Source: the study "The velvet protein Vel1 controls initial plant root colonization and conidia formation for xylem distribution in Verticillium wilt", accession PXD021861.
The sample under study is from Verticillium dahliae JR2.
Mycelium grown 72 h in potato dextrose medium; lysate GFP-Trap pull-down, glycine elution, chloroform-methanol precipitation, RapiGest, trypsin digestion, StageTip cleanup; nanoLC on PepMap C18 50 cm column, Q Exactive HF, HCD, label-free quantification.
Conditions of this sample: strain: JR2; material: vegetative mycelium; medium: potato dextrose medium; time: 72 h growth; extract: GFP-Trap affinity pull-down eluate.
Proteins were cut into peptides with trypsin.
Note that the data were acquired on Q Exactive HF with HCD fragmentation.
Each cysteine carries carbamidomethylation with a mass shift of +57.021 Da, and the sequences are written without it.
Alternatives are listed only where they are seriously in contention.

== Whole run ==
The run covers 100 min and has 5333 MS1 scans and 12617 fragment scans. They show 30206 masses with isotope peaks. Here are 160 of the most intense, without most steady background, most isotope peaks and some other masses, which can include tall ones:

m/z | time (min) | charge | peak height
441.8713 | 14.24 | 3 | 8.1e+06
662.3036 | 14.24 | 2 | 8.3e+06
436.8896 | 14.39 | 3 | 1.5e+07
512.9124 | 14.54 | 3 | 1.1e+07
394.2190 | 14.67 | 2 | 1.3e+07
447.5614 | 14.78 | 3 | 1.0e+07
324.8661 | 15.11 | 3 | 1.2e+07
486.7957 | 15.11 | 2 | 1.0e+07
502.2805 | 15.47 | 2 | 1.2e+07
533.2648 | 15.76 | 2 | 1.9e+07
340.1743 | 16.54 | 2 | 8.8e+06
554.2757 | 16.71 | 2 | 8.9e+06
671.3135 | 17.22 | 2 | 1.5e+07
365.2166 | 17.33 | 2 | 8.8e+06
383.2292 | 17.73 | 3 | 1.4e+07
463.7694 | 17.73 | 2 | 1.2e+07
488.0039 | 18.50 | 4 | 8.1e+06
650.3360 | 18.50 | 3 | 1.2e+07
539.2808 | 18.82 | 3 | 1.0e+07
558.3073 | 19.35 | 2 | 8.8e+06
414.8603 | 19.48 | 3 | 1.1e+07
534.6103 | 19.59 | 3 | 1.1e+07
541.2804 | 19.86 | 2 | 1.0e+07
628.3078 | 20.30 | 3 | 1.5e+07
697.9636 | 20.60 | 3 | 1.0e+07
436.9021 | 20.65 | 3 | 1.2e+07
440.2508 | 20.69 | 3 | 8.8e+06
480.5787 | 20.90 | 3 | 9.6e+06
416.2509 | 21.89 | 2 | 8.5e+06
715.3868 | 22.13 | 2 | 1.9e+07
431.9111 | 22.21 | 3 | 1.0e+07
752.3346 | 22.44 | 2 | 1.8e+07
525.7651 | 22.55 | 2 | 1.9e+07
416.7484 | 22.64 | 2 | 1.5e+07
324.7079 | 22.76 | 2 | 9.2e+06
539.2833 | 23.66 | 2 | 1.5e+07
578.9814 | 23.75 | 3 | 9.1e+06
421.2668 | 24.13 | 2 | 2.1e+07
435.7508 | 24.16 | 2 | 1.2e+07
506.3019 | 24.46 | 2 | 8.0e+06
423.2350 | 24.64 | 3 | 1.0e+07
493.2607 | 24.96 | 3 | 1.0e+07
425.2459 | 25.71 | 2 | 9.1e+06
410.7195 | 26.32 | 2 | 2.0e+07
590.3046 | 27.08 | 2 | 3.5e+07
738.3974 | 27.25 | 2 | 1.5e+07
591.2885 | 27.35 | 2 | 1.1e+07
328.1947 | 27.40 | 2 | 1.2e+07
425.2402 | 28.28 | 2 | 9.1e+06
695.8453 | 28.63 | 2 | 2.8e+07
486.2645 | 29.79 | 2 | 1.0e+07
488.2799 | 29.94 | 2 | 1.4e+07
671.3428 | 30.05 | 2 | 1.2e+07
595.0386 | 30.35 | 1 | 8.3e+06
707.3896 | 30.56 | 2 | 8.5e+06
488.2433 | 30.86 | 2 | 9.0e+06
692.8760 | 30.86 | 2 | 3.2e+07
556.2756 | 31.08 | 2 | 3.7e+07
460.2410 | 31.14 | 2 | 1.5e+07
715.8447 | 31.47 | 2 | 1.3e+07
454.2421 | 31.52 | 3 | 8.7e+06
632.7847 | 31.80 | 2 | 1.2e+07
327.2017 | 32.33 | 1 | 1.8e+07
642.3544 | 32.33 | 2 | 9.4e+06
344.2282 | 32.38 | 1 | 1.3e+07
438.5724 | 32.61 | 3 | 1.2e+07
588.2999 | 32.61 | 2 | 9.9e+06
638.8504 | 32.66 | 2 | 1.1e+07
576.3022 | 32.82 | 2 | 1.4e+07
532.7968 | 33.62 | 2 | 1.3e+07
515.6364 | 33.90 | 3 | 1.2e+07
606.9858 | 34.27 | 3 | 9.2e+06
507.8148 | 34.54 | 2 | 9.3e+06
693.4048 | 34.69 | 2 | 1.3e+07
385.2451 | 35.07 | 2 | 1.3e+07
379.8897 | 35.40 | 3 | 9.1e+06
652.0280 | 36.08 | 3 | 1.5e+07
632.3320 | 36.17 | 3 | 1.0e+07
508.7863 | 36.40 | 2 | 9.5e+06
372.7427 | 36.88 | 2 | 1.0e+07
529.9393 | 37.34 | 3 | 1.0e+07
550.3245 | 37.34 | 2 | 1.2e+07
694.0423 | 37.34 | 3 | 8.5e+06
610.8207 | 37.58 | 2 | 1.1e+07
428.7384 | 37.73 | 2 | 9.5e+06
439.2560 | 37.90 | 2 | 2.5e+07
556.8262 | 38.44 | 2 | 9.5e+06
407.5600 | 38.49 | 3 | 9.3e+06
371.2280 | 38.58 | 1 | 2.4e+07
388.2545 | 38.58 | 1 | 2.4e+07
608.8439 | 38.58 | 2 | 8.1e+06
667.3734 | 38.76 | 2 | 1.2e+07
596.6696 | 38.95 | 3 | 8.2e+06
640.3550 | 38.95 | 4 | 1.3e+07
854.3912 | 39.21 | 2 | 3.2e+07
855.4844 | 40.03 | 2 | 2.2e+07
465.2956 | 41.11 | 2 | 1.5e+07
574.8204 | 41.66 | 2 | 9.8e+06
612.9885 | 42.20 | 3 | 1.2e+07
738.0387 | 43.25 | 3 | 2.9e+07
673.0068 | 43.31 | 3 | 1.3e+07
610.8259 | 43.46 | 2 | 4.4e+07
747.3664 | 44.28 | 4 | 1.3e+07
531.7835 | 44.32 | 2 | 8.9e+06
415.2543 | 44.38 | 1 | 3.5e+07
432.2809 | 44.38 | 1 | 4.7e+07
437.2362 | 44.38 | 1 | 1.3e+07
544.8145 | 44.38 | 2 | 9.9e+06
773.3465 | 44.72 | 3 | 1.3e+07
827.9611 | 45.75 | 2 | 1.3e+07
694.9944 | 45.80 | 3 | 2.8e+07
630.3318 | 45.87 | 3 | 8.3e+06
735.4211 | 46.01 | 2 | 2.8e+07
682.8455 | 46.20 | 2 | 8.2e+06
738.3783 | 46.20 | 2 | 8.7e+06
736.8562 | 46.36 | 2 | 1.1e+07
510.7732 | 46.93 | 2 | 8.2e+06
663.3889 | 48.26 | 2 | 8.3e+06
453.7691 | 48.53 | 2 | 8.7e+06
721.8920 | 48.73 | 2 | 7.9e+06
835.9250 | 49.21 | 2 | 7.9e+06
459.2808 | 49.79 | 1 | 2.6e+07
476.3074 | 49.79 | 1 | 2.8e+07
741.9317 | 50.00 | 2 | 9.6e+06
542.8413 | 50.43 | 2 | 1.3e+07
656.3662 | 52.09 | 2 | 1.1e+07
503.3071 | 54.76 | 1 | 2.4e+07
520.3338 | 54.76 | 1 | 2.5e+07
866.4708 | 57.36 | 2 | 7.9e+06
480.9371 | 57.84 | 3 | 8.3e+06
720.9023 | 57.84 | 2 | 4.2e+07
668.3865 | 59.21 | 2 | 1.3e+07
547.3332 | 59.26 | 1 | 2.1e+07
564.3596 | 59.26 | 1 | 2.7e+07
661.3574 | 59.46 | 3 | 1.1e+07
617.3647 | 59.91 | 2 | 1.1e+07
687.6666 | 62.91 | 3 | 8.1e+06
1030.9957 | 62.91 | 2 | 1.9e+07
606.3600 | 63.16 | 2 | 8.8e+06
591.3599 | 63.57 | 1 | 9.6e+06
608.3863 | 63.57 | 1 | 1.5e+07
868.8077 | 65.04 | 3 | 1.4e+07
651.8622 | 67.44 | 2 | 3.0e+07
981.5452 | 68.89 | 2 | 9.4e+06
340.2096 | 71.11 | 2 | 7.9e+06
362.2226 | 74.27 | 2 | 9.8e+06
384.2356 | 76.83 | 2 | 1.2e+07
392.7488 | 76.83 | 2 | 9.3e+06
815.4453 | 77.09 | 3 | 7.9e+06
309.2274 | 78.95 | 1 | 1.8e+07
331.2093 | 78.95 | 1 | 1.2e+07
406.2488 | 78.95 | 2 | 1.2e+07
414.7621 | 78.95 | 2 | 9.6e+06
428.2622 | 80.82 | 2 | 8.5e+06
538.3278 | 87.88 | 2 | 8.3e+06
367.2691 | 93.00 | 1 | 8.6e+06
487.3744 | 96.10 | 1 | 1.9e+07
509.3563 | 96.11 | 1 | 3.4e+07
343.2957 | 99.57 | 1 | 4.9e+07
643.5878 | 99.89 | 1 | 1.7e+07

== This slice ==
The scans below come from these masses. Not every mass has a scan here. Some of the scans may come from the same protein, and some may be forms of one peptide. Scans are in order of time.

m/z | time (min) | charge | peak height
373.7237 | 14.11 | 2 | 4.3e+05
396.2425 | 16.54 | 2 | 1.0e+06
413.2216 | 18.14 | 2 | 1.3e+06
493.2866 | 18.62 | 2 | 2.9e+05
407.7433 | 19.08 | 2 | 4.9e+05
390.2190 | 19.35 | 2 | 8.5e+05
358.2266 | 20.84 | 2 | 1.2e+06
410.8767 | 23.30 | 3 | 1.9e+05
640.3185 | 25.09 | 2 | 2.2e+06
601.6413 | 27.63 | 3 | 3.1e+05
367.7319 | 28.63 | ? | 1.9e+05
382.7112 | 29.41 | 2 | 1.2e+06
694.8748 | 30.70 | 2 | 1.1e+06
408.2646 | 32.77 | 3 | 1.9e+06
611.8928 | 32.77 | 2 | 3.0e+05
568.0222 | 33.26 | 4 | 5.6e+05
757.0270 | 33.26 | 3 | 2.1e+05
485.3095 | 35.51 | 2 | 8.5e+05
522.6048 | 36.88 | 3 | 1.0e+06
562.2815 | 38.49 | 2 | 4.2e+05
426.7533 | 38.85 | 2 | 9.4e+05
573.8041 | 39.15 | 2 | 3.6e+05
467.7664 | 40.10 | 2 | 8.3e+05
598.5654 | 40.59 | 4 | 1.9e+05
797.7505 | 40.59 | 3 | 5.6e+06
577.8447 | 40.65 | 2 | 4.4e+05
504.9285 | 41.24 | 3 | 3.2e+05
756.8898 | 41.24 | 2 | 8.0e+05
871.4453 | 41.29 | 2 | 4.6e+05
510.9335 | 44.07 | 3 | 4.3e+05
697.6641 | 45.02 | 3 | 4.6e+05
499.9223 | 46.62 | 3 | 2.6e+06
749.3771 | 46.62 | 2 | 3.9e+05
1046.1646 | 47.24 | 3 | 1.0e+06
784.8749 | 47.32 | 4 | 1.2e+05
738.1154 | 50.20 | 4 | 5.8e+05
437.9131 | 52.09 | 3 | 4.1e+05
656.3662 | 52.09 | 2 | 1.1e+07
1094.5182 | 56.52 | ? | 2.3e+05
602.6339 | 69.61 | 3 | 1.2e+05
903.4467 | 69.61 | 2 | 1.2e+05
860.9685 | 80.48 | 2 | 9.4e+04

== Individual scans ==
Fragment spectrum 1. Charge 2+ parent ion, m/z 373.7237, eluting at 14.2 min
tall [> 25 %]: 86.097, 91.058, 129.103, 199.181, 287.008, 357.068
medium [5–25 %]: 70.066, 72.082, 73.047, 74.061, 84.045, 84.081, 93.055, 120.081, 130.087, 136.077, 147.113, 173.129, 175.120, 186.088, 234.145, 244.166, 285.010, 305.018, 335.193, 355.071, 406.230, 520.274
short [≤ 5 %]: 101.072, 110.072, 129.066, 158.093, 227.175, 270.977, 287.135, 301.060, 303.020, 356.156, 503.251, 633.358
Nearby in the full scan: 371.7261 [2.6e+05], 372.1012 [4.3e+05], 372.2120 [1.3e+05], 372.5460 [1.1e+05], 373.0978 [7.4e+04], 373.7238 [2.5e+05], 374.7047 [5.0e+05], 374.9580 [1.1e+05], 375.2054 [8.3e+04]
Annotated peaks:
ion	m/z
y1	147.11
y2	234.15
y3	335.19
y4	406.23
y5	520.27
y6	633.36
b2	227.18
y1-H2O	129.10
y1-NH3	130.09
y5-NH3	503.25
a2	199.18
NAT internal	287.14
imm. T	74.06
imm. K-NH3	84.08
imm. L/I	86.10
Matches:
- LINATSK: 0.99

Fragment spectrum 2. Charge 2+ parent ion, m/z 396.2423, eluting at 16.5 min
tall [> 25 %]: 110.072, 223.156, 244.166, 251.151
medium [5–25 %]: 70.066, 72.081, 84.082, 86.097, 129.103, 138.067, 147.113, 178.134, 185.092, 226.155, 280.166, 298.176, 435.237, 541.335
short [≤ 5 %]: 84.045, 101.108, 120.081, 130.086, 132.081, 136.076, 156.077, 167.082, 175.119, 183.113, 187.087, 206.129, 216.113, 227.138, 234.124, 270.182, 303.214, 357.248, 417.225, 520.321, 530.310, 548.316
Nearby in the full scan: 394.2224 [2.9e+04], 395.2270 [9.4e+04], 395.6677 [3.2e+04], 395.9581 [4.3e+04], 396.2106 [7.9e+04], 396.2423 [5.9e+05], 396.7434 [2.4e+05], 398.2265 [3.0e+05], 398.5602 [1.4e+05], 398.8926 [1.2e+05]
Annotated peaks:
ion	m/z
y1	147.11
y2	244.17
y3	357.25
y5	541.34
b2	251.15
b4	435.24
b5	548.32
y1-H2O	129.10
y1-NH3	130.09
y2-H2O	226.16
y2-NH3	227.14
b4-H2O	417.23
b5-H2O	530.31
a2	223.16
a5	520.32
PS-H2O internal	167.08
PS internal	185.09
IPS-H2O internal	280.17
IPS internal	298.18
imm. P	70.07
imm. K-NH3	84.08
imm. L/I	86.10
imm. K	101.11
imm. H	110.07
Matches:
- HIPSIPK: 0.98

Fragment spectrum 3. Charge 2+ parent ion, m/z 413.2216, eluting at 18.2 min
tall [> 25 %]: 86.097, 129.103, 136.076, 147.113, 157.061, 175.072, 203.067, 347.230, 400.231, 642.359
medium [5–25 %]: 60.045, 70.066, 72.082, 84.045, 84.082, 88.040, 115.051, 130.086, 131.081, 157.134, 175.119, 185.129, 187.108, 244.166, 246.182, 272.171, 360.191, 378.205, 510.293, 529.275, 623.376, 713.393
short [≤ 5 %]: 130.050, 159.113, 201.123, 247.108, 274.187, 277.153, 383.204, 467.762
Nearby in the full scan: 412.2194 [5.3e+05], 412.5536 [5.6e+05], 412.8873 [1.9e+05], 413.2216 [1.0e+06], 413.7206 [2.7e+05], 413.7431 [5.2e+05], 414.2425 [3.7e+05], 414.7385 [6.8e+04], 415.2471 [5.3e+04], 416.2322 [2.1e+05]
Annotated peaks:
ion	m/z
y1	147.11
y2	246.18
y3	347.23
y4	510.29
y5	623.38
b2	203.07
y1-H2O	129.10
y1-NH3	130.09
a1	60.05
a2	175.07
TV internal	201.12
LY internal	277.15
LYT-H2O internal	360.19
LYT internal	378.21
imm. V	72.08
imm. K-NH3	84.08
imm. L/I	86.10
imm. D	88.04
imm. Y	136.08
Matches:
- SDLYTVK: 0.99

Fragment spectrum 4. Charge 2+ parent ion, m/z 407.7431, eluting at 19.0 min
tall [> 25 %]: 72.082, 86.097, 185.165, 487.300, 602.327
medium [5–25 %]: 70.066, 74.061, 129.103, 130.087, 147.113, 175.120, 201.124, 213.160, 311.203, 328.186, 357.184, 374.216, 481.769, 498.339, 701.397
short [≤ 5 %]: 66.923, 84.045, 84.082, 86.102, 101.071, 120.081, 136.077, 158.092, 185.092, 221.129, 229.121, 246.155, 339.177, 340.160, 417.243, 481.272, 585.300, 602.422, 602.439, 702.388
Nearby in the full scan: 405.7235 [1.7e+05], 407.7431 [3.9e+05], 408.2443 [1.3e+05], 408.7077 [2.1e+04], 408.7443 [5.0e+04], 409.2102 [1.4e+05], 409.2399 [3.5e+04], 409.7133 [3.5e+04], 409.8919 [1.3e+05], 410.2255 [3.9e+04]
Annotated peaks:
ion	m/z
y1	175.12
y2	246.16
y3	374.22
y4	487.30
y5	602.33
y6	701.40
b2	213.16
b3	328.19
y1-NH3	158.09
y5-NH3	585.30
a2	185.17
DI-CO internal	201.12
DI internal	229.12
imm. V	72.08
imm. Q-NH3	84.05
imm. L/I	86.10
imm. Q	101.07
Matches:
- LVDIQAR: 0.99

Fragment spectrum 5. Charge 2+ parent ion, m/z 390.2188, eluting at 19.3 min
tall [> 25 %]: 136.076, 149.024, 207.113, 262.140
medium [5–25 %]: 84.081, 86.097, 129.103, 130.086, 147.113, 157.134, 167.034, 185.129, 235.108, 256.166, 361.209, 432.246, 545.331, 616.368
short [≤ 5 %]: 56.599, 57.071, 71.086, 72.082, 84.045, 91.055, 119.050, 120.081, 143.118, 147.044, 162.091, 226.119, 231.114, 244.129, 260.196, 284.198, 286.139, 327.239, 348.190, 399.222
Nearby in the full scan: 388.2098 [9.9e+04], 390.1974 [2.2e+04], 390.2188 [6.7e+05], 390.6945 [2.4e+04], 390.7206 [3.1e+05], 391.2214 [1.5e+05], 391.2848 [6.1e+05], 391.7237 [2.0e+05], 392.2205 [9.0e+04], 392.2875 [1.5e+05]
Annotated peaks:
ion	m/z
y1	147.11
y2	262.14
y3	361.21
y4	432.25
y5	545.33
y6	616.37
b2	235.11
b3	348.19
y1-H2O	129.10
y1-NH3	130.09
y2-H2O	244.13
a2	207.11
AL-CO internal	157.13
AL internal	185.13
ALA internal	256.17
LAV internal	284.20
AVD internal	286.14
LAVD internal	399.22
imm. V	72.08
imm. K-NH3	84.08
imm. L/I	86.10
imm. Y	136.08
Matches:
- YALAVDK: 0.99

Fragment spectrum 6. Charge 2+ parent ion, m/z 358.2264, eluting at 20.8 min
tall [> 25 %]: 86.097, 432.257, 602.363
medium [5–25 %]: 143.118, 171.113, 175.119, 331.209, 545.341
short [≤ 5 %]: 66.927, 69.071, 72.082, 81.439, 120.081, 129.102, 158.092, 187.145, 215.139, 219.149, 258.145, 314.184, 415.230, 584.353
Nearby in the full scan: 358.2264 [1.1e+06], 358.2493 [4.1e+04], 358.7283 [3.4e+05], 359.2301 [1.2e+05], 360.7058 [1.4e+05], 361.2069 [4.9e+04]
Annotated peaks:
ion	m/z
y1	175.12
y3	331.21
y4	432.26
y5	545.34
y6	602.36
b2	171.11
y1-NH3	158.09
y3-NH3	314.18
y4-NH3	415.23
y6-H2O	584.35
a2	143.12
LT-CO internal	187.15
LT internal	215.14
TGV internal	258.15
imm. V	72.08
imm. L/I	86.10
Matches:
- IGLTGVR: 0.99

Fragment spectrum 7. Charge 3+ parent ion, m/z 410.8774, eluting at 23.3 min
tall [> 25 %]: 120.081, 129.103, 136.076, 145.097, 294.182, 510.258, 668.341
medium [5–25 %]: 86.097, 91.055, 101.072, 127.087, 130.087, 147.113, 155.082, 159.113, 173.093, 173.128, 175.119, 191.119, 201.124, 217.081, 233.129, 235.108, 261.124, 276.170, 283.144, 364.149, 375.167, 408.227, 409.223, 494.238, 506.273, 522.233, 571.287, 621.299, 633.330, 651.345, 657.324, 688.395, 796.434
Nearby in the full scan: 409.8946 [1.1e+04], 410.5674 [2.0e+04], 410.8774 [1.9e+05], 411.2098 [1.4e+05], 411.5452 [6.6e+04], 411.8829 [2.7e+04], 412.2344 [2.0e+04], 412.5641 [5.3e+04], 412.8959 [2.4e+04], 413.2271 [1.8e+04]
Annotated peaks:
ion	m/z
y1	147.11
y2	294.18
y3	408.23
y4	571.29
y5	668.34
y6	796.43
b2	173.09
y1-H2O	129.10
y1-NH3	130.09
y2-H2O	276.17
b2-H2O	155.08
a2	145.10
PY-CO internal	233.13
PY internal	261.12
PYN internal	375.17
PYNF internal	522.23
imm. F	120.08
imm. Y	136.08
Matches:
- TADFKPYNFK: 0.99

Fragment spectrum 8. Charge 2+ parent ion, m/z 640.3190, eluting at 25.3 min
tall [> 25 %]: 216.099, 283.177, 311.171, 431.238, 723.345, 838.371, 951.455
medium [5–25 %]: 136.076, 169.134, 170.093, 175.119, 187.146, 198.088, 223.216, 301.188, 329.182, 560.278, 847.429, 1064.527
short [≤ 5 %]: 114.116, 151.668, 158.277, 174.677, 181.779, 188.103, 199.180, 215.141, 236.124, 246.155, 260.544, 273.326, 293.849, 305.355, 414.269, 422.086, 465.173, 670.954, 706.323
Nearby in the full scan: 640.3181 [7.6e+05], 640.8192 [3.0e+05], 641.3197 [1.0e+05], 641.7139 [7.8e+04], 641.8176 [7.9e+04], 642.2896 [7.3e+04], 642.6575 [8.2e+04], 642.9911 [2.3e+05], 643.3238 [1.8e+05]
Annotated peaks:
ion	m/z
y1	175.12
y2	246.16
y4	431.24
y5	560.28
y6	723.35
y7	838.37
y8	951.46
y9	1064.53
b3	216.10
b4	329.18
y6-NH3	706.32
b3-H2O	198.09
b4-H2O	311.17
a3	188.10
a4	301.19
TI-CO internal	187.15
TI internal	215.14
imm. Y	136.08
Matches:
- GGTIIDYEGQAR: 0.99

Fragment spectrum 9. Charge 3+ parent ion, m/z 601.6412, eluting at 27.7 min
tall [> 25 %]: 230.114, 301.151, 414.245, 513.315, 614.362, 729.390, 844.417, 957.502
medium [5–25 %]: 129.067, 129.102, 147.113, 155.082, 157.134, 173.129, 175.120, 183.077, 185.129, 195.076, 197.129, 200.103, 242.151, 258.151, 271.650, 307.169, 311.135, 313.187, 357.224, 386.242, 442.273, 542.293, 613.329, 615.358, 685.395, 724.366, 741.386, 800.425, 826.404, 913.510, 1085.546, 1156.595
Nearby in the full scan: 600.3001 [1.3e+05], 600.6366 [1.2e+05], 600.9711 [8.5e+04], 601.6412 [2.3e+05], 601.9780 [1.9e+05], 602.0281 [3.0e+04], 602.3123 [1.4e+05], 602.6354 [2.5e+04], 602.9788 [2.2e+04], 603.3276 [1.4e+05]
Annotated peaks: no ion series assigned
Matches: no confident match

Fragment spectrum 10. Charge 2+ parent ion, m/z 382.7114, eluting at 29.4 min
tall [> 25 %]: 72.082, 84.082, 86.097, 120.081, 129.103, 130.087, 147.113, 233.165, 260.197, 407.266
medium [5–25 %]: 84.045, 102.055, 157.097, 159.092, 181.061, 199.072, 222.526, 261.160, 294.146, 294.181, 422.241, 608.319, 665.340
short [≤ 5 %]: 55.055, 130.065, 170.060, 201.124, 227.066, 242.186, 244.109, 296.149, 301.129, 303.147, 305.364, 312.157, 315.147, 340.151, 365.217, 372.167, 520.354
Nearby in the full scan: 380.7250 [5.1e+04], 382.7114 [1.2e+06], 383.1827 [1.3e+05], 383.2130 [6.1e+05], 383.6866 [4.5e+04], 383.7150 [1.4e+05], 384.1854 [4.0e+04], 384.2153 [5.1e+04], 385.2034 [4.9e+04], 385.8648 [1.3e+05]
Annotated peaks:
ion	m/z
y1	147.11
y2	294.18
y3	365.22
y4	422.24
y5	608.32
y6	665.34
b2	157.10
y1-NH3	130.09
y5-NH3^2	296.15
a2	129.10
GW internal	244.11
GWG internal	301.13
WGA internal	315.15
GWGA internal	372.17
imm. V	72.08
imm. K-NH3	84.08
imm. F	120.08
imm. W	159.09
Matches:
- VGWGAFK: 0.90

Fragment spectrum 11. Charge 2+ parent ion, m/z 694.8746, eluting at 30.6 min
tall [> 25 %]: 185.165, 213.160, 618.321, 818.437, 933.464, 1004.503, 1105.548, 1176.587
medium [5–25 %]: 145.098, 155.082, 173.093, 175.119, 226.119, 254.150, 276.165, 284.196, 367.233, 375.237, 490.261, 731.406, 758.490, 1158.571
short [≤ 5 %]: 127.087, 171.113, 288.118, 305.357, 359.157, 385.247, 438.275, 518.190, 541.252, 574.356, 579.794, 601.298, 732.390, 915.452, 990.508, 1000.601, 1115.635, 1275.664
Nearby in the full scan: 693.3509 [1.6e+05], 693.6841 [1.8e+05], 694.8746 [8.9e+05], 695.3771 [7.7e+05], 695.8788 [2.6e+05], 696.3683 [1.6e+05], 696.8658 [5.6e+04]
Annotated peaks:
ion	m/z
y1	175.12
y2	276.17
y3	375.24
y4	490.26
y5	618.32
y6	731.41
y7	818.44
y8	933.46
y9	1004.50
y10	1105.55
y11	1176.59
y12	1275.66
b2	213.16
b3	284.20
b4	385.25
y5-NH3	601.30
y8-H2O	915.45
y11-H2O	1158.57
y11-H2O^2	579.79
b4-H2O	367.23
b5-H2O	438.28
a2	185.17
AT-CO internal	145.10
AT-H2O internal	155.08
VA internal	171.11
AT internal	173.09
TAD internal	288.12
ATAD internal	359.16
Matches:
- LVATADSIQDVTR: 0.99

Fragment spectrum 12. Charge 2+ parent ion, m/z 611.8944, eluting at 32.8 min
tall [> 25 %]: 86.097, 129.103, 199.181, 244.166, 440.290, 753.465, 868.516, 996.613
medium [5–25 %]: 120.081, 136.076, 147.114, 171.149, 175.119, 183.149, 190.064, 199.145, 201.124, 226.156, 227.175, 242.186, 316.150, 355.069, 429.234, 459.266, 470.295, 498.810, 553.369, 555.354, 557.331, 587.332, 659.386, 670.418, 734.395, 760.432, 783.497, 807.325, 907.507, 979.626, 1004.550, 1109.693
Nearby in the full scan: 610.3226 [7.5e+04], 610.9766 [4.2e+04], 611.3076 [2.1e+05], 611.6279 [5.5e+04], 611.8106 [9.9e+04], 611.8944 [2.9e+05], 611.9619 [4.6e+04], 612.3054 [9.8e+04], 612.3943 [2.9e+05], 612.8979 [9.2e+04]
Annotated peaks:
ion	m/z
y1	147.11
y2	244.17
y4	440.29
y5	553.37
y8	868.52
y9	996.61
y9^2	498.81
y10	1109.69
y10^2	555.35
b2	227.18
b4	470.30
b5	557.33
b6	670.42
b7	783.50
b9	979.63
y1-H2O	129.10
y2-H2O	226.16
a2	199.18
SL internal	201.12
LK internal	242.19
DSL internal	316.15
DSLL internal	429.23
imm. L/I	86.10
Matches:
- ILKDSLLPVPK: 0.99

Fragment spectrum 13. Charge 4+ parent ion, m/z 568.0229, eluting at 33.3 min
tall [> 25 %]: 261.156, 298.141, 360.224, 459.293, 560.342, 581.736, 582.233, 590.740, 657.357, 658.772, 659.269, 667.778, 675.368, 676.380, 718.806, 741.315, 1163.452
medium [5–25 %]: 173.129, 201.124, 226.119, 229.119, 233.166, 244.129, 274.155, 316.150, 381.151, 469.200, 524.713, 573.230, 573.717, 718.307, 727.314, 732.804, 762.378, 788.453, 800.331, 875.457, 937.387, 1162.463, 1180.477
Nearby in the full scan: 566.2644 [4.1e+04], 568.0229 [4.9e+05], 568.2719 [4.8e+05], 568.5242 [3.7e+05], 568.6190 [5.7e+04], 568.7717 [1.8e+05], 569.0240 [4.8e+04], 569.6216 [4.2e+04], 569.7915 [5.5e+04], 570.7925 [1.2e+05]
Annotated peaks:
ion	m/z
y2	261.16
y3	360.22
y4	459.29
y5	560.34
y6	675.37
y7	788.45
b3	381.15
b7	800.33
b8	937.39
b8^2	469.20
b10	1180.48
b10^2	590.74
b12^2	667.78
b13^2	741.32
y2-NH3	244.13
y6-H2O	657.36
b9-NH3^2	524.71
b10-H2O	1162.46
b10-NH3	1163.45
b10-H2O^2	581.74
b10-NH3^2	582.23
b12-H2O^2	658.77
b12-NH3^2	659.27
b13-NH3^2	732.80
TV-CO internal	173.13
TV internal	201.12
LD internal	229.12
DTV-H2O internal	298.14
DTV internal	316.15
Matches:
- QDHNGFTHQDPGFLDTVVNK: 0.99

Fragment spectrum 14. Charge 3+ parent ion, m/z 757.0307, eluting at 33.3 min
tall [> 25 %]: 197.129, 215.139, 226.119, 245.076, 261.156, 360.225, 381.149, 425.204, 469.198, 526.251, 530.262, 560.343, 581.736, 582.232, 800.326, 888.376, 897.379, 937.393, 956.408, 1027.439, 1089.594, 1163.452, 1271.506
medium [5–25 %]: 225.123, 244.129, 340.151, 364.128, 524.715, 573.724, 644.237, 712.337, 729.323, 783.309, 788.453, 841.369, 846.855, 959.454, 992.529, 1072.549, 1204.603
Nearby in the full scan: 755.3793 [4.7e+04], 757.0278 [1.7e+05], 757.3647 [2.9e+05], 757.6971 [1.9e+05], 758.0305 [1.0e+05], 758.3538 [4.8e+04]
The same neutral mass as scan 13, at another charge and at about the same time. Shared peaks include that scan's b3, b7, b8, b8^2, y2, y3, y5 and y7.
Annotated peaks:
ion	m/z
y2	261.16
y3	360.23
y5	560.34
y7	788.45
y9	992.53
y10	1089.59
y11	1204.60
b3	381.15
b7	800.33
b8	937.39
b8^2	469.20
y2-NH3	244.13
y10-NH3	1072.55
b3-NH3	364.13
b7-NH3	783.31
b9-NH3^2	524.72
b10-NH3	1163.45
b10-H2O^2	581.74
b10-NH3^2	582.23
b15-NH3^2	846.86
b16-NH3^2	897.38
PGFLD internal	530.26
Matches:
- QDHNGFTHQDPGFLDTVVNK: 0.99

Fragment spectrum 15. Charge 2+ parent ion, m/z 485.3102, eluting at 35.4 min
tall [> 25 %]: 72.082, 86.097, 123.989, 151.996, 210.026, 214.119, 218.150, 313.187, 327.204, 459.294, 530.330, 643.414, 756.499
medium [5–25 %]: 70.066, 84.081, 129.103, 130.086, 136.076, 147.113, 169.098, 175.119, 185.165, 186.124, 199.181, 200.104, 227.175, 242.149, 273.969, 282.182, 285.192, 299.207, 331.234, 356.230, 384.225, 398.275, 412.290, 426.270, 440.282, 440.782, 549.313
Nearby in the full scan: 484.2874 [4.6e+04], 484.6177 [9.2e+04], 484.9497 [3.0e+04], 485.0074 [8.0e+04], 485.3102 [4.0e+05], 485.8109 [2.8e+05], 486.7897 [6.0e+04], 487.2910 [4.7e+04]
Annotated peaks:
ion	m/z
y1	147.11
y2	218.15
y3	331.23
y5	459.29
y6	530.33
y7	643.41
y8	756.50
b3	214.12
b4	327.20
y1-H2O	129.10
y1-NH3	130.09
a3	186.12
a4	299.21
LL-CO internal	199.18
AGA internal	200.10
LL internal	227.18
LAG internal	242.15
LAGA internal	313.19
imm. V	72.08
imm. K-NH3	84.08
imm. L/I	86.10
Matches:
- GGVLLAGALAK: 0.99

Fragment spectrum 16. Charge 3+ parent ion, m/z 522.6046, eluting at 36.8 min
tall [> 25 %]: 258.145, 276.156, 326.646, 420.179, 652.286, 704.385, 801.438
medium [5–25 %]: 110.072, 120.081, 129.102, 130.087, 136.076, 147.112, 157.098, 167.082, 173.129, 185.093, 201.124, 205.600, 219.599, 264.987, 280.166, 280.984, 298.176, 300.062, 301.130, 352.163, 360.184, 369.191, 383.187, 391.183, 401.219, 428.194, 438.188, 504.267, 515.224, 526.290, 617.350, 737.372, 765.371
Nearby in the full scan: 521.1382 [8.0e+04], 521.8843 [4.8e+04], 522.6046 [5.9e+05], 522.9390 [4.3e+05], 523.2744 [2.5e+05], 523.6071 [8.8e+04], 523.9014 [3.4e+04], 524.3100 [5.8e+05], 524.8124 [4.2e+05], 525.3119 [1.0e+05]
Annotated peaks:
ion	m/z
y1	147.11
y2	276.16
y3	391.18
y4	504.27
y5	617.35
y6	704.39
y7	801.44
y7^2	401.22
b2	301.13
b3	438.19
b3^2	219.60
b5	652.29
b5^2	326.65
b6	765.37
b6^2	383.19
y1-H2O	129.10
y1-NH3	130.09
y2-H2O	258.15
b3-H2O	420.18
a6	737.37
PS-CO internal	157.10
PS-H2O internal	167.08
SL-CO internal	173.13
PS internal	185.09
SL internal	201.12
LPS-H2O internal	280.17
LPS internal	298.18
HVD internal	352.16
YHVD internal	515.22
PSLLD internal	526.29
imm. H	110.07
imm. Y	136.08
Matches:
- HYHVDLPSLLDEK: 0.99

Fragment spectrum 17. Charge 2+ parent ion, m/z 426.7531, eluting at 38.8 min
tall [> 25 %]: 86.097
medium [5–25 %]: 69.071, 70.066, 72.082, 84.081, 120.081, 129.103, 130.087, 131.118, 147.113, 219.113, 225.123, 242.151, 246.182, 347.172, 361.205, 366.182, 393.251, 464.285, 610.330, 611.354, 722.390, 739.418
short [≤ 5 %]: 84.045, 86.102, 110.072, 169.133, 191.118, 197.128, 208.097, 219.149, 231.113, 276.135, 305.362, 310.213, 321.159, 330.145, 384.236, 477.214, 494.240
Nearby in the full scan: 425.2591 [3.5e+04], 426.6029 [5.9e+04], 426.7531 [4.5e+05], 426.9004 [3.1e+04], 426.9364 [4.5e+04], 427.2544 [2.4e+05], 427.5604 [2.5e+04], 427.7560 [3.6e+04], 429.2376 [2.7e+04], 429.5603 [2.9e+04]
Annotated peaks:
ion	m/z
y1	147.11
y2	246.18
y3	393.25
y4	464.29
y5	611.35
y6	739.42
b2	242.15
y1-H2O	129.10
y1-NH3	130.09
y6-NH3	722.39
b2-NH3	225.12
FA-CO internal	191.12
FA internal	219.11
QF internal	276.14
QFA internal	347.17
FAF internal	366.18
QFAF internal	494.24
imm. V	72.08
imm. Q-NH3	84.05
imm. K-NH3	84.08
imm. L/I	86.10
imm. F	120.08
Matches:
- IQFAFVK: 0.99

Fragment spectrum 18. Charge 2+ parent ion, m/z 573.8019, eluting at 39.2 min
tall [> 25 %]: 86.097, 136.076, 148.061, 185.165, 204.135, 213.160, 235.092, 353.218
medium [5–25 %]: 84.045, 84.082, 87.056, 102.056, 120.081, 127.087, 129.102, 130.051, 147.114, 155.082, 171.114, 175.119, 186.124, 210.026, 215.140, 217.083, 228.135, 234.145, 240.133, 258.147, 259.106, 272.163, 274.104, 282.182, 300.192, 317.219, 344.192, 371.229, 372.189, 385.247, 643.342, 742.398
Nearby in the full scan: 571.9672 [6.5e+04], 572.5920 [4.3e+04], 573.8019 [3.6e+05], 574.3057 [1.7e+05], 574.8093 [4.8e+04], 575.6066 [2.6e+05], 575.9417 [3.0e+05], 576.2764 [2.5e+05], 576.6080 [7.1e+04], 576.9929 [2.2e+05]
Annotated peaks:
ion	m/z
y1	148.06
y2	235.09
b2	213.16
b3	300.19
b4	371.23
y1-H2O	130.05
y2-H2O	217.08
y3-H2O	274.10
b3-H2O	282.18
b4-H2O	353.22
a2	185.17
IG internal	171.11
NL internal	228.14
VSA-H2O internal	240.13
VSA internal	258.15
GSN internal	259.11
SAI internal	272.16
IGSN internal	372.19
imm. E-H2O	84.05
imm. L/I	86.10
imm. N	87.06
imm. E	102.06
Matches:
- IVSAIGSNLGSE: 0.90

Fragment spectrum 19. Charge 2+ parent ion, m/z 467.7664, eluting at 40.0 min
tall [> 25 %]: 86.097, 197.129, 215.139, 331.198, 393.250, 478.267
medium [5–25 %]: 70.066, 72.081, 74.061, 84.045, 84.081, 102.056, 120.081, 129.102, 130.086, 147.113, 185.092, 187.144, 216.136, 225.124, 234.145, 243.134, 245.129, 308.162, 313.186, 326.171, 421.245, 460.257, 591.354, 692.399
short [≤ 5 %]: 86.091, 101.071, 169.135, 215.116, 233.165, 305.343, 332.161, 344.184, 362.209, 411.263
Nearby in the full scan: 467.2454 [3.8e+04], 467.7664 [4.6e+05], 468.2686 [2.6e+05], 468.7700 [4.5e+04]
Annotated peaks:
ion	m/z
y1	147.11
y2	234.15
y3	331.20
y4	478.27
y5	591.35
y6	692.40
b2	243.13
b3	344.18
y1-H2O	129.10
y1-NH3	130.09
y2-H2O	216.14
y3-H2O	313.19
y4-H2O	460.26
b2-H2O	225.12
b3-H2O	326.17
a1	102.06
a2	215.14
PS internal	185.09
FP internal	245.13
FPS internal	332.16
TLF internal	362.21
imm. P	70.07
imm. T	74.06
imm. E-H2O	84.05
imm. K-NH3	84.08
imm. L/I	86.10
imm. F	120.08
Matches:
- ELTLFPSK: 0.99

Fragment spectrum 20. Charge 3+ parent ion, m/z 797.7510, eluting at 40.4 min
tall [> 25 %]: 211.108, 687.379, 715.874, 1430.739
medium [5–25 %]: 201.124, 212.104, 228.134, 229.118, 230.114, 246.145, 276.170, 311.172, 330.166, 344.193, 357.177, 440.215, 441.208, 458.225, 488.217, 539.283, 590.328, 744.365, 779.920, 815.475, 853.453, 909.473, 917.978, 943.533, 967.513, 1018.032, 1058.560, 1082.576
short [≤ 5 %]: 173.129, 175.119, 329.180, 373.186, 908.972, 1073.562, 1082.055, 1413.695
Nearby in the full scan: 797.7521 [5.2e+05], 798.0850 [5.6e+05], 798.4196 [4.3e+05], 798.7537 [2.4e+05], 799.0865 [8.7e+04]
Annotated peaks:
ion	m/z
y1	175.12
y6	590.33
y7	687.38
y7^2	344.19
y8	815.48
y9	943.53
y13	1430.74
y13^2	715.87
y14^2	779.92
y15^2	853.45
y16^2	917.98
y17^2	967.51
y18^2	1018.03
y19^2	1082.06
b2	229.12
b3	357.18
b4	458.23
b9	1058.56
y16-H2O^2	908.97
b2-H2O	211.11
b4-H2O	440.22
b5-H2O	539.28
a2	201.12
a3	329.18
QT-H2O internal	212.10
VQ internal	228.13
QT internal	230.11
FK internal	276.17
TVE internal	330.17
PFQ internal	373.19
PFQD internal	488.22
PFQDQK internal	744.37
y16-H2O^2 iso1	909.47
Matches:
- (+42.01)-SVQTVEFKPFQDQKPGTSGLR: 0.99

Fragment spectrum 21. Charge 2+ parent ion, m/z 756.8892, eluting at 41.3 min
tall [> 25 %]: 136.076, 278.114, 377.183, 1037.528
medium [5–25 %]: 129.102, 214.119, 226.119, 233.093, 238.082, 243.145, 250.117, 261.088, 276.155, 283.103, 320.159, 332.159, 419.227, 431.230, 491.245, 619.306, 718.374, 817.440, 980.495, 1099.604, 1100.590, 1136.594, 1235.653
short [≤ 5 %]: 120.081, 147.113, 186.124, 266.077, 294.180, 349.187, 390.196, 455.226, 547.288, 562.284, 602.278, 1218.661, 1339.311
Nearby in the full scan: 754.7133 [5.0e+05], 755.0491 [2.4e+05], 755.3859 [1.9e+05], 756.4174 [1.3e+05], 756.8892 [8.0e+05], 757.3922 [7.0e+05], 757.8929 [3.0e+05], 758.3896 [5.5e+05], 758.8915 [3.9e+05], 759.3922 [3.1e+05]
Annotated peaks:
ion	m/z
y2	276.16
y3	390.20
y4	491.25
y5	562.28
y6	619.31
y7	718.37
y8	817.44
y9	980.50
y10	1037.53
y11	1136.59
y12	1235.65
b2	278.11
b3	377.18
y6-NH3	602.28
b2-NH3	261.09
a2	250.12
a3	349.19
NV-CO internal	186.12
NV internal	214.12
NK internal	243.15
VGY internal	320.16
VVGY internal	419.23
imm. Y	136.08
Matches:
- YNVVGYVVGATNKE: 0.99

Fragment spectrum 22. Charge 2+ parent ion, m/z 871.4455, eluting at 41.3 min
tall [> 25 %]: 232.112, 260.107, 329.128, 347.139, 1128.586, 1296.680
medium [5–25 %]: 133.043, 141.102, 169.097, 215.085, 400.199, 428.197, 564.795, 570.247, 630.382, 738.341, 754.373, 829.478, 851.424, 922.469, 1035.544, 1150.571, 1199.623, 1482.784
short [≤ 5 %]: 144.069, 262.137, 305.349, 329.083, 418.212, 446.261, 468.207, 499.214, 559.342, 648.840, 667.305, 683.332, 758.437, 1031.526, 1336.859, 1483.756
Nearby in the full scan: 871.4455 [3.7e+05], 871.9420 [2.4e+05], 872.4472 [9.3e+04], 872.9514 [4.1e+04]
Annotated peaks:
ion	m/z
y2	262.14
y4	446.26
y5	559.34
y6	630.38
y7	758.44
y8	829.48
y10	1031.53
y11	1128.59
y11^2	564.80
y12	1199.62
y13	1296.68
y13^2	648.84
y15	1482.78
b2	260.11
b3	347.14
b3-H2O	329.13
b4-H2O	428.20
a1	133.04
a2	232.11
PA-CO internal	141.10
PA internal	169.10
PAPSD internal	468.21
PSDAQ internal	499.21
PSDAQA internal	570.25
Matches:
- CVSVPAPSDAQAIALDK: 0.99

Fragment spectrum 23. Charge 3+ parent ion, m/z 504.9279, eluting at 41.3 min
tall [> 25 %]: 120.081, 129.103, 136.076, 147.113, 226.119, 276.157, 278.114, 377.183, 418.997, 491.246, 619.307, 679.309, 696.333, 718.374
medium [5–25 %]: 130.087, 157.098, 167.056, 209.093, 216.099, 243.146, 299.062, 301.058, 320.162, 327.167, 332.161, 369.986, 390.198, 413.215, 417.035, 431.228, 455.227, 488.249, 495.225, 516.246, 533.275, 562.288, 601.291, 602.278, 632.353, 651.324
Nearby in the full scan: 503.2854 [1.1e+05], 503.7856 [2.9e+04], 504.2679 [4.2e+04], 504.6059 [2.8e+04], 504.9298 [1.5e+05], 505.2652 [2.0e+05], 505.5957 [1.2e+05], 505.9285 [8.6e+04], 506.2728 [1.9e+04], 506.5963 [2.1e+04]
The same neutral mass as scan 21, in a different charge state and at about the same time. The peaks in common include that scan's b2, b3, y2, y3, y4, y5, y6 and y7.
Annotated peaks:
ion	m/z
y2	276.16
y3	390.20
y4	491.25
y5	562.29
y6	619.31
y7	718.37
b2	278.11
b3	377.18
b5	533.28
b6	696.33
y6-H2O	601.29
y6-NH3	602.28
b5-NH3	516.25
b6-NH3	679.31
VG-CO internal	129.10
VG internal	157.10
TN internal	216.10
NK internal	243.15
VGY internal	320.16
imm. Y	136.08
Matches:
- YNVVGYVVGATNKE: 0.99

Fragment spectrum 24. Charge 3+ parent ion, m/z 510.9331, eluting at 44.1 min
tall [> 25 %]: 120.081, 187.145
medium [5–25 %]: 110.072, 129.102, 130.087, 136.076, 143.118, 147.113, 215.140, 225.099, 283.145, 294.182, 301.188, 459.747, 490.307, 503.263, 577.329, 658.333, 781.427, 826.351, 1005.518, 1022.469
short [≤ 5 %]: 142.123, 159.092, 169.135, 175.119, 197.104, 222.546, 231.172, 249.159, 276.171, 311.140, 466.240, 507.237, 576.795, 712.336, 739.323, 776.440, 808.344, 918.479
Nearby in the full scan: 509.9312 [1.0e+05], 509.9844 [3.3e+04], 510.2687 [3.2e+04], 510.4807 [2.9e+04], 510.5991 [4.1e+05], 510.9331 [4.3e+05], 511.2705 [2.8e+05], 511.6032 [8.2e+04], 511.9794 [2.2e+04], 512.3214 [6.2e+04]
Annotated peaks: no ion series assigned
Matches: unknown

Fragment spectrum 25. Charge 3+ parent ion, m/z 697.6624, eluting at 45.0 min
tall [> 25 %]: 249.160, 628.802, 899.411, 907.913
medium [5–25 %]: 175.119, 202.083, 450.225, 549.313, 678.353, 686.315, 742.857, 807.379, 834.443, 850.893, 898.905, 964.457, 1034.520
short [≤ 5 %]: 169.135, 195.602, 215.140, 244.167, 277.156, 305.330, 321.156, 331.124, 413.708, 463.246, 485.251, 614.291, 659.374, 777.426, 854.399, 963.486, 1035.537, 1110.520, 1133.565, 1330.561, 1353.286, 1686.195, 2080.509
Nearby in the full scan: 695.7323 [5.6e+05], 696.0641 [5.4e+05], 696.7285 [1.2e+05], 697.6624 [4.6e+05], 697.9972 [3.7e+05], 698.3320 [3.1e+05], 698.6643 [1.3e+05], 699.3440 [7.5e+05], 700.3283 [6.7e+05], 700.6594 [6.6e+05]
Annotated peaks:
ion	m/z
y1	175.12
y3	485.25
y4	614.29
y6^2	450.23
y9^2	628.80
y10^2	686.32
y11^2	742.86
y12^2	807.38
y13^2	850.89
y14^2	907.91
y15^2	964.46
b2	277.16
y2-NH3	321.16
y8-NH3	1110.52
y14-H2O^2	898.91
y14-NH3^2	899.41
a2	249.16
NS internal	202.08
NSE internal	331.12
Matches:
- YINSELDELDREEFYR: 0.99

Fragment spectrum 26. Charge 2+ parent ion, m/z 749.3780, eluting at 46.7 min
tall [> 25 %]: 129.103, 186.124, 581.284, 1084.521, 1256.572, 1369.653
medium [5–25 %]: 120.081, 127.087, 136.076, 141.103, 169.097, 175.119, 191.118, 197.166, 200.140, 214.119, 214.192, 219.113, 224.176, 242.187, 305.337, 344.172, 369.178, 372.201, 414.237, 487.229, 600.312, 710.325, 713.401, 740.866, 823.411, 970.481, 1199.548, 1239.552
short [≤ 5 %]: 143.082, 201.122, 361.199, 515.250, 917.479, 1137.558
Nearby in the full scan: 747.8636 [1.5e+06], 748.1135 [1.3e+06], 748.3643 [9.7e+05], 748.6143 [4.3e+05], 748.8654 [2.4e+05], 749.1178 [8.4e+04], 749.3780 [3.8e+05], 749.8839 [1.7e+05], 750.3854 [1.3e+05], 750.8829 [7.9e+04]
Annotated peaks:
ion	m/z
y1	175.12
y2	361.20
y4	581.28
y5	710.33
y6	823.41
y7	970.48
y8	1084.52
y9	1199.55
y10	1256.57
y11	1369.65
b2	242.19
b4	414.24
b8	917.48
b10	1137.56
y2-NH3	344.17
y10-NH3	1239.55
b2-H2O	224.18
a2	214.19
parent-NH3^2	740.87
imm. F	120.08
imm. Y	136.08
Matches:
- KIGDNFLEGYWR: 0.99

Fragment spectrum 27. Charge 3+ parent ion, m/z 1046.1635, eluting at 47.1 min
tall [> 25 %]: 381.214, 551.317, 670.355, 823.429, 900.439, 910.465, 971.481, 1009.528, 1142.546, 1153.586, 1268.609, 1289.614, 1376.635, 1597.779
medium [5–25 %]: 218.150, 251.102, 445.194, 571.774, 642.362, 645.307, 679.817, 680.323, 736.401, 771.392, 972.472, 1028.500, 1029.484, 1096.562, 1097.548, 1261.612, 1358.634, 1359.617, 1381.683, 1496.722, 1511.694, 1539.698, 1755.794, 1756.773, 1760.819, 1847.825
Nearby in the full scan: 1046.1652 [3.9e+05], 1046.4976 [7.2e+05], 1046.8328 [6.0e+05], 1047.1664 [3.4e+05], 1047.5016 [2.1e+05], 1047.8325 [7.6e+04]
Annotated peaks:
ion	m/z
y2	218.15
y3	381.21
y5	551.32
y7	736.40
y8	823.43
y9	910.47
y10	1009.53
y11	1096.56
y12	1153.59
y13	1268.61
y14	1381.68
y15	1496.72
y16	1597.78
y17	1760.82
b6	670.36
b7	771.39
b8	900.44
b9	971.48
b10	1028.50
b11	1142.55
b11^2	571.77
b12	1289.61
b12^2	645.31
b13	1376.64
b14	1539.70
b16	1755.79
b13-H2O	1358.63
b13-NH3	1359.62
b13-H2O^2	679.82
b13-NH3^2	680.32
a12	1261.61
SY internal	251.10
TDLD internal	445.19
Matches:
- IGDREVTEAGNFSYTDLDGSVSSGQGLYAK: 0.99

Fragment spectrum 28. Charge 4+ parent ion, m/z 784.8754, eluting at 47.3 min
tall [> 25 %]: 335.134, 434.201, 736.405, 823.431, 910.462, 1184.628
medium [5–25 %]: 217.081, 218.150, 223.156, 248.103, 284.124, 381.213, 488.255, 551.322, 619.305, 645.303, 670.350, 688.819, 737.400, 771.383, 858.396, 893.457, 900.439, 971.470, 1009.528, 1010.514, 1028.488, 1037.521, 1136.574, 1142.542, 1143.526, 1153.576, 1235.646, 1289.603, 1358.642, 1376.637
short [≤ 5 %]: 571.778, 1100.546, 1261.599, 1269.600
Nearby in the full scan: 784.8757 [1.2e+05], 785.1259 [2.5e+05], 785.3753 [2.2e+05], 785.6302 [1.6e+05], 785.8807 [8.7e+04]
Same neutral mass as scan 27, at another charge and at about the same time. Shared peaks include that scan's y2, y3, y5, y7, y8, y9, y10 and y12.
Annotated peaks:
ion	m/z
y2	218.15
y3	381.21
y5	551.32
y7	736.41
y8	823.43
y9	910.46
y10	1009.53
y12	1153.58
b6	670.35
b8	900.44
b9	971.47
b10	1028.49
b11	1142.54
b11^2	571.78
b12	1289.60
b12^2	645.30
b13	1376.64
b13^2	688.82
y12-NH3	1136.57
b13-H2O	1358.64
TD internal	217.08
Matches:
- IGDREVTEAGNFSYTDLDGSVSSGQGLYAK: 0.99

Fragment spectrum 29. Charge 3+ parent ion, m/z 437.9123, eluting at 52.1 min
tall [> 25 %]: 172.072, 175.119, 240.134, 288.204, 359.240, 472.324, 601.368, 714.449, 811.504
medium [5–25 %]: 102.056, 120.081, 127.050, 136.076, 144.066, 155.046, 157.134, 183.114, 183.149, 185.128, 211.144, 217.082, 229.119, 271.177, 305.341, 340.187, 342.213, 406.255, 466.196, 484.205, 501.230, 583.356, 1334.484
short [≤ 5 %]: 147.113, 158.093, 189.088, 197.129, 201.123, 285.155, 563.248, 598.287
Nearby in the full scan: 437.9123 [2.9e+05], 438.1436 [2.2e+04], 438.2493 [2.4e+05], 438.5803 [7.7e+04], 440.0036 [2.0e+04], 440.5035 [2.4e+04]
Annotated peaks:
ion	m/z
y1	175.12
y2	288.20
y3	359.24
y4	472.32
y5	601.37
y6	714.45
y7	811.50
y7^2	406.26
b2	172.07
b3	285.16
b5	501.23
b6	598.29
y1-NH3	158.09
y2-NH3	271.18
y3-NH3	342.21
y5-H2O	583.36
b2-NH3	155.05
b5-NH3	484.21
LA-CO internal	157.13
PL-CO internal	183.15
LA internal	185.13
DT-CO internal	189.09
ID-CO internal	201.12
PL internal	211.14
DT internal	217.08
ID internal	229.12
PLE internal	340.19
imm. E	102.06
Matches:
- GNIDTPLELAIR: 0.90

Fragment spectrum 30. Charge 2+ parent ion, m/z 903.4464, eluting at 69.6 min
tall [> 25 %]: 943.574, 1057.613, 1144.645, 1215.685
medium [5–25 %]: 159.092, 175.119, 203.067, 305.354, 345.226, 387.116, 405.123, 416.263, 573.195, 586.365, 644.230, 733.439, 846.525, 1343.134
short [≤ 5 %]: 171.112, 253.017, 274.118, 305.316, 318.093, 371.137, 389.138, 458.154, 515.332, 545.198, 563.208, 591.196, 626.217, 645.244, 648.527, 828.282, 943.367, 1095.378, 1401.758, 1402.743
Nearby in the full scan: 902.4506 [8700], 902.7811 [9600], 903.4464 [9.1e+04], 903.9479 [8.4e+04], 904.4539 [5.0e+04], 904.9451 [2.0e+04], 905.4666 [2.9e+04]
Annotated peaks:
ion	m/z
y1	175.12
y3	345.23
y4	416.26
y5	515.33
y6	586.37
y7	733.44
y8	846.53
y9	943.57
y10	1057.61
y11	1144.65
y12	1215.69
y13	1401.76
b2	203.07
b3	318.09
b4	405.12
b5	591.20
b4-H2O	387.12
b5-H2O	573.20
b6-H2O	644.23
a5	563.21
AV internal	171.11
SW internal	274.12
imm. W	159.09
Matches:
- SDDSWASNPIFAVAAVR: 0.99

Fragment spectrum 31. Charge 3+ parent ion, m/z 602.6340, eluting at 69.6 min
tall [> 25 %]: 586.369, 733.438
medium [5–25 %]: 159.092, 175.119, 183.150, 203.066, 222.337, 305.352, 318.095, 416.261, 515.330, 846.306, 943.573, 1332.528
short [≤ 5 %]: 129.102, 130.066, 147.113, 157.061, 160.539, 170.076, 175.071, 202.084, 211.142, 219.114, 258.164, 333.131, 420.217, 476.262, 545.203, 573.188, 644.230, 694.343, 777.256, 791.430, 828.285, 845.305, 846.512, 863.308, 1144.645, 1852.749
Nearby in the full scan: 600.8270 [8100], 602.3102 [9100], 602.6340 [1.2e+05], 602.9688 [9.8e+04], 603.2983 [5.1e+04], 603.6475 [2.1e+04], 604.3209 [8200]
Same neutral mass as scan 30, in a different charge state and at about the same time. Shared peaks include scan 30's y1, y4, y5, y6, y7, y8, y9 and y11.
Annotated peaks:
ion	m/z
y1	175.12
y4	416.26
y5	515.33
y5^2	258.16
y6	586.37
y7	733.44
y8	846.51
y9	943.57
y11	1144.65
b2	203.07
b3	318.10
b8	863.31
b5-H2O	573.19
b6-H2O	644.23
b8-H2O	845.31
a2	175.07
PI-CO internal	183.15
SN internal	202.08
PI internal	211.14
FA internal	219.11
imm. W	159.09
Matches:
- SDDSWASNPIFAVAAVR: 0.99

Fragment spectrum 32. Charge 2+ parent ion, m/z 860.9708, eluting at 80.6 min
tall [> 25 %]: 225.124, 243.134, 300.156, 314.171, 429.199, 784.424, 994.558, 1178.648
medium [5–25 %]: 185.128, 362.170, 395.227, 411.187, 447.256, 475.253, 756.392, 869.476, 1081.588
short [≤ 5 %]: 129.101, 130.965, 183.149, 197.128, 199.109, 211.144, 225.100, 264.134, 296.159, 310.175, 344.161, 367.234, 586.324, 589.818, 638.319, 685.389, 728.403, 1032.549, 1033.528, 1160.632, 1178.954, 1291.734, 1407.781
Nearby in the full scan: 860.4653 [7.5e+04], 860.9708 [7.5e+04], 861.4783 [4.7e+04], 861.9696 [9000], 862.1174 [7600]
Annotated peaks: no ion series assigned
Matches: unidentified

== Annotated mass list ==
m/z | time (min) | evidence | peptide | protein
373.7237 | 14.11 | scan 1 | LINATSK | Cofilin (A0A444S5C8)
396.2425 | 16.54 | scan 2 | HIPSIPK | UTP--glucose-1-phosphate uridylyltransferase (A0A444RQJ9)
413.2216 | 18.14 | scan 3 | SDLYTVK | UTP--glucose-1-phosphate uridylyltransferase (A0A444RQJ9)
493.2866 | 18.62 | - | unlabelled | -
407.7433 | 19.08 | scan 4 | LVDIQAR | Adenylosuccinate synthetase (A0AA44WPW9)
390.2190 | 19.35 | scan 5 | YALAVDK | Phosphoketolase (A0A2J8DGH6)
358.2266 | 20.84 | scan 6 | IGLTGVR | FAS1 domain-containing protein (A0AA44WN46)
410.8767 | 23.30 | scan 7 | TADFKPYNFK | Phenylalanine--tRNA ligase alpha subunit (A0A2J8DX05)
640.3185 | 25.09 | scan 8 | GGTIIDYEGQAR | UTP--glucose-1-phosphate uridylyltransferase (A0A444RQJ9)
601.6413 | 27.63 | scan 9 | unlabelled | -
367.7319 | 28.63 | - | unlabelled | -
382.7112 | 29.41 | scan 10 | VGWGAFK | Adenylosuccinate synthetase (A0AA44WPW9)
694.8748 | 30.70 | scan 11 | LVATADSIQDVTR | Phenylalanine--tRNA ligase alpha subunit (A0A2J8DX05)
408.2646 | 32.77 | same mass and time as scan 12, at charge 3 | ILKDSLLPVPK | UTP--glucose-1-phosphate uridylyltransferase (A0A444RQJ9)
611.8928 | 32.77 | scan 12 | ILKDSLLPVPK | UTP--glucose-1-phosphate uridylyltransferase (A0A444RQJ9)
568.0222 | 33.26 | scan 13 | QDHNGFTHQDPGFLDTVVNK | Phosphoketolase (A0A2J8DGH6)
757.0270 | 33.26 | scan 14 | QDHNGFTHQDPGFLDTVVNK | Phosphoketolase (A0A2J8DGH6)
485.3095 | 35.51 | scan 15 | GGVLLAGALAK | Ran GTPase-activating protein (A0A444S3K9)
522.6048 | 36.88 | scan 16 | HYHVDLPSLLDEK | FAS1 domain-containing protein (A0AA44WN46)
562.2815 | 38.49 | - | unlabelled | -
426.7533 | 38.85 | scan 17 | IQFAFVK | Uncharacterized protein (A0AA45ALK4)
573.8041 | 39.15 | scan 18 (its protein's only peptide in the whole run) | IVSAIGSNLGSE | Vesicular-fusion protein SEC18 (A0A2J8CH94) (rests on one peptide)
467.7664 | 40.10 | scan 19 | ELTLFPSK | FAS1 domain-containing protein (A0AA44WN46)
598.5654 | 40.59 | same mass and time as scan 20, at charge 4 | (+42.01)-SVQTVEFKPFQDQKPGTSGLR | Phosphoglucomutase (A0A2J8FEV0)
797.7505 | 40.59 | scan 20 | (+42.01)-SVQTVEFKPFQDQKPGTSGLR | Phosphoglucomutase (A0A2J8FEV0)
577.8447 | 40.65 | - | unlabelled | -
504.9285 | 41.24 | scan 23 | YNVVGYVVGATNKE | Cytochrome b5 heme-binding domain-containing protein (A0A2J8CLS5)
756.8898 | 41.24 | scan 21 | YNVVGYVVGATNKE | Cytochrome b5 heme-binding domain-containing protein (A0A2J8CLS5)
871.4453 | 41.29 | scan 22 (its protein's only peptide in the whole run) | CVSVPAPSDAQAIALDK | Uncharacterized protein (A0A2J8E4P2) (rests on one peptide)
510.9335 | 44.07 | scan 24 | unlabelled | -
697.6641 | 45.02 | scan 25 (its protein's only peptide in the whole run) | YINSELDELDREEFYR | V-type proton ATPase subunit D (A0A2J8DRB0) (rests on one peptide)
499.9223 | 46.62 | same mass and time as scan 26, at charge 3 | KIGDNFLEGYWR | Phosphoketolase (A0A2J8DGH6)
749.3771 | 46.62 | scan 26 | KIGDNFLEGYWR | Phosphoketolase (A0A2J8DGH6)
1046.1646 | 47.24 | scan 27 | IGDREVTEAGNFSYTDLDGSVSSGQGLYAK | Phosphoglucomutase (A0A2J8FEV0)
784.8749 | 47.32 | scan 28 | IGDREVTEAGNFSYTDLDGSVSSGQGLYAK | Phosphoglucomutase (A0A2J8FEV0)
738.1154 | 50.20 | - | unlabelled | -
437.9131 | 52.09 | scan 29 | GNIDTPLELAIR | Phosphoketolase (A0A2J8DGH6)
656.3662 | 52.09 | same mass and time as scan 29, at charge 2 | GNIDTPLELAIR | Phosphoketolase (A0A2J8DGH6)
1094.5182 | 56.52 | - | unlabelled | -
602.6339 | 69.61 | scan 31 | SDDSWASNPIFAVAAVR | Phosphoinositide phospholipase C (A0AA44WBD1)
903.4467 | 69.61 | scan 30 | SDDSWASNPIFAVAAVR | Phosphoinositide phospholipase C (A0AA44WBD1)
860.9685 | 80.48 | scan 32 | unlabelled | -

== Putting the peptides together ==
- Scans 2, 3, 8 and 12: 4 peptides of UTP--glucose-1-phosphate uridylyltransferase (VDGE_03025, A0A444RQJ9). These scans cover residues 285-295, 374-385, 494-500 and 532-538 of its 595 residues.
- Scans 4 and 10: 2 peptides of Adenylosuccinate synthetase (BJF96_g2153, A0AA44WPW9). These scans cover residues 19-25 and 271-277 of its 414 residues.
- Scans 5, 13, 14, 26 and 29: 4 peptides of Phosphoketolase (BJF96_g5862, A0A2J8DGH6). These scans cover residues 317-328, 404-410, 553-572 and 743-754 of its 818 residues.
- Scans 6, 16 and 19: 3 peptides of FAS1 domain-containing protein (BJF96_g4005, A0AA44WN46). These scans cover residues 202-208, 243-250 and 351-363 of its 440 residues.
- Scans 7 and 11: 2 peptides of Phenylalanine--tRNA ligase alpha subunit (BJF96_g2059, A0A2J8DX05). These scans cover residues 129-141 and 206-215 of its 514 residues.
- Scans 20, 27 and 28: 2 peptides of Phosphoglucomutase (BJF96_g7742, A0A2J8FEV0). These scans cover residues 2-22 and 455-484 of its 553 residues.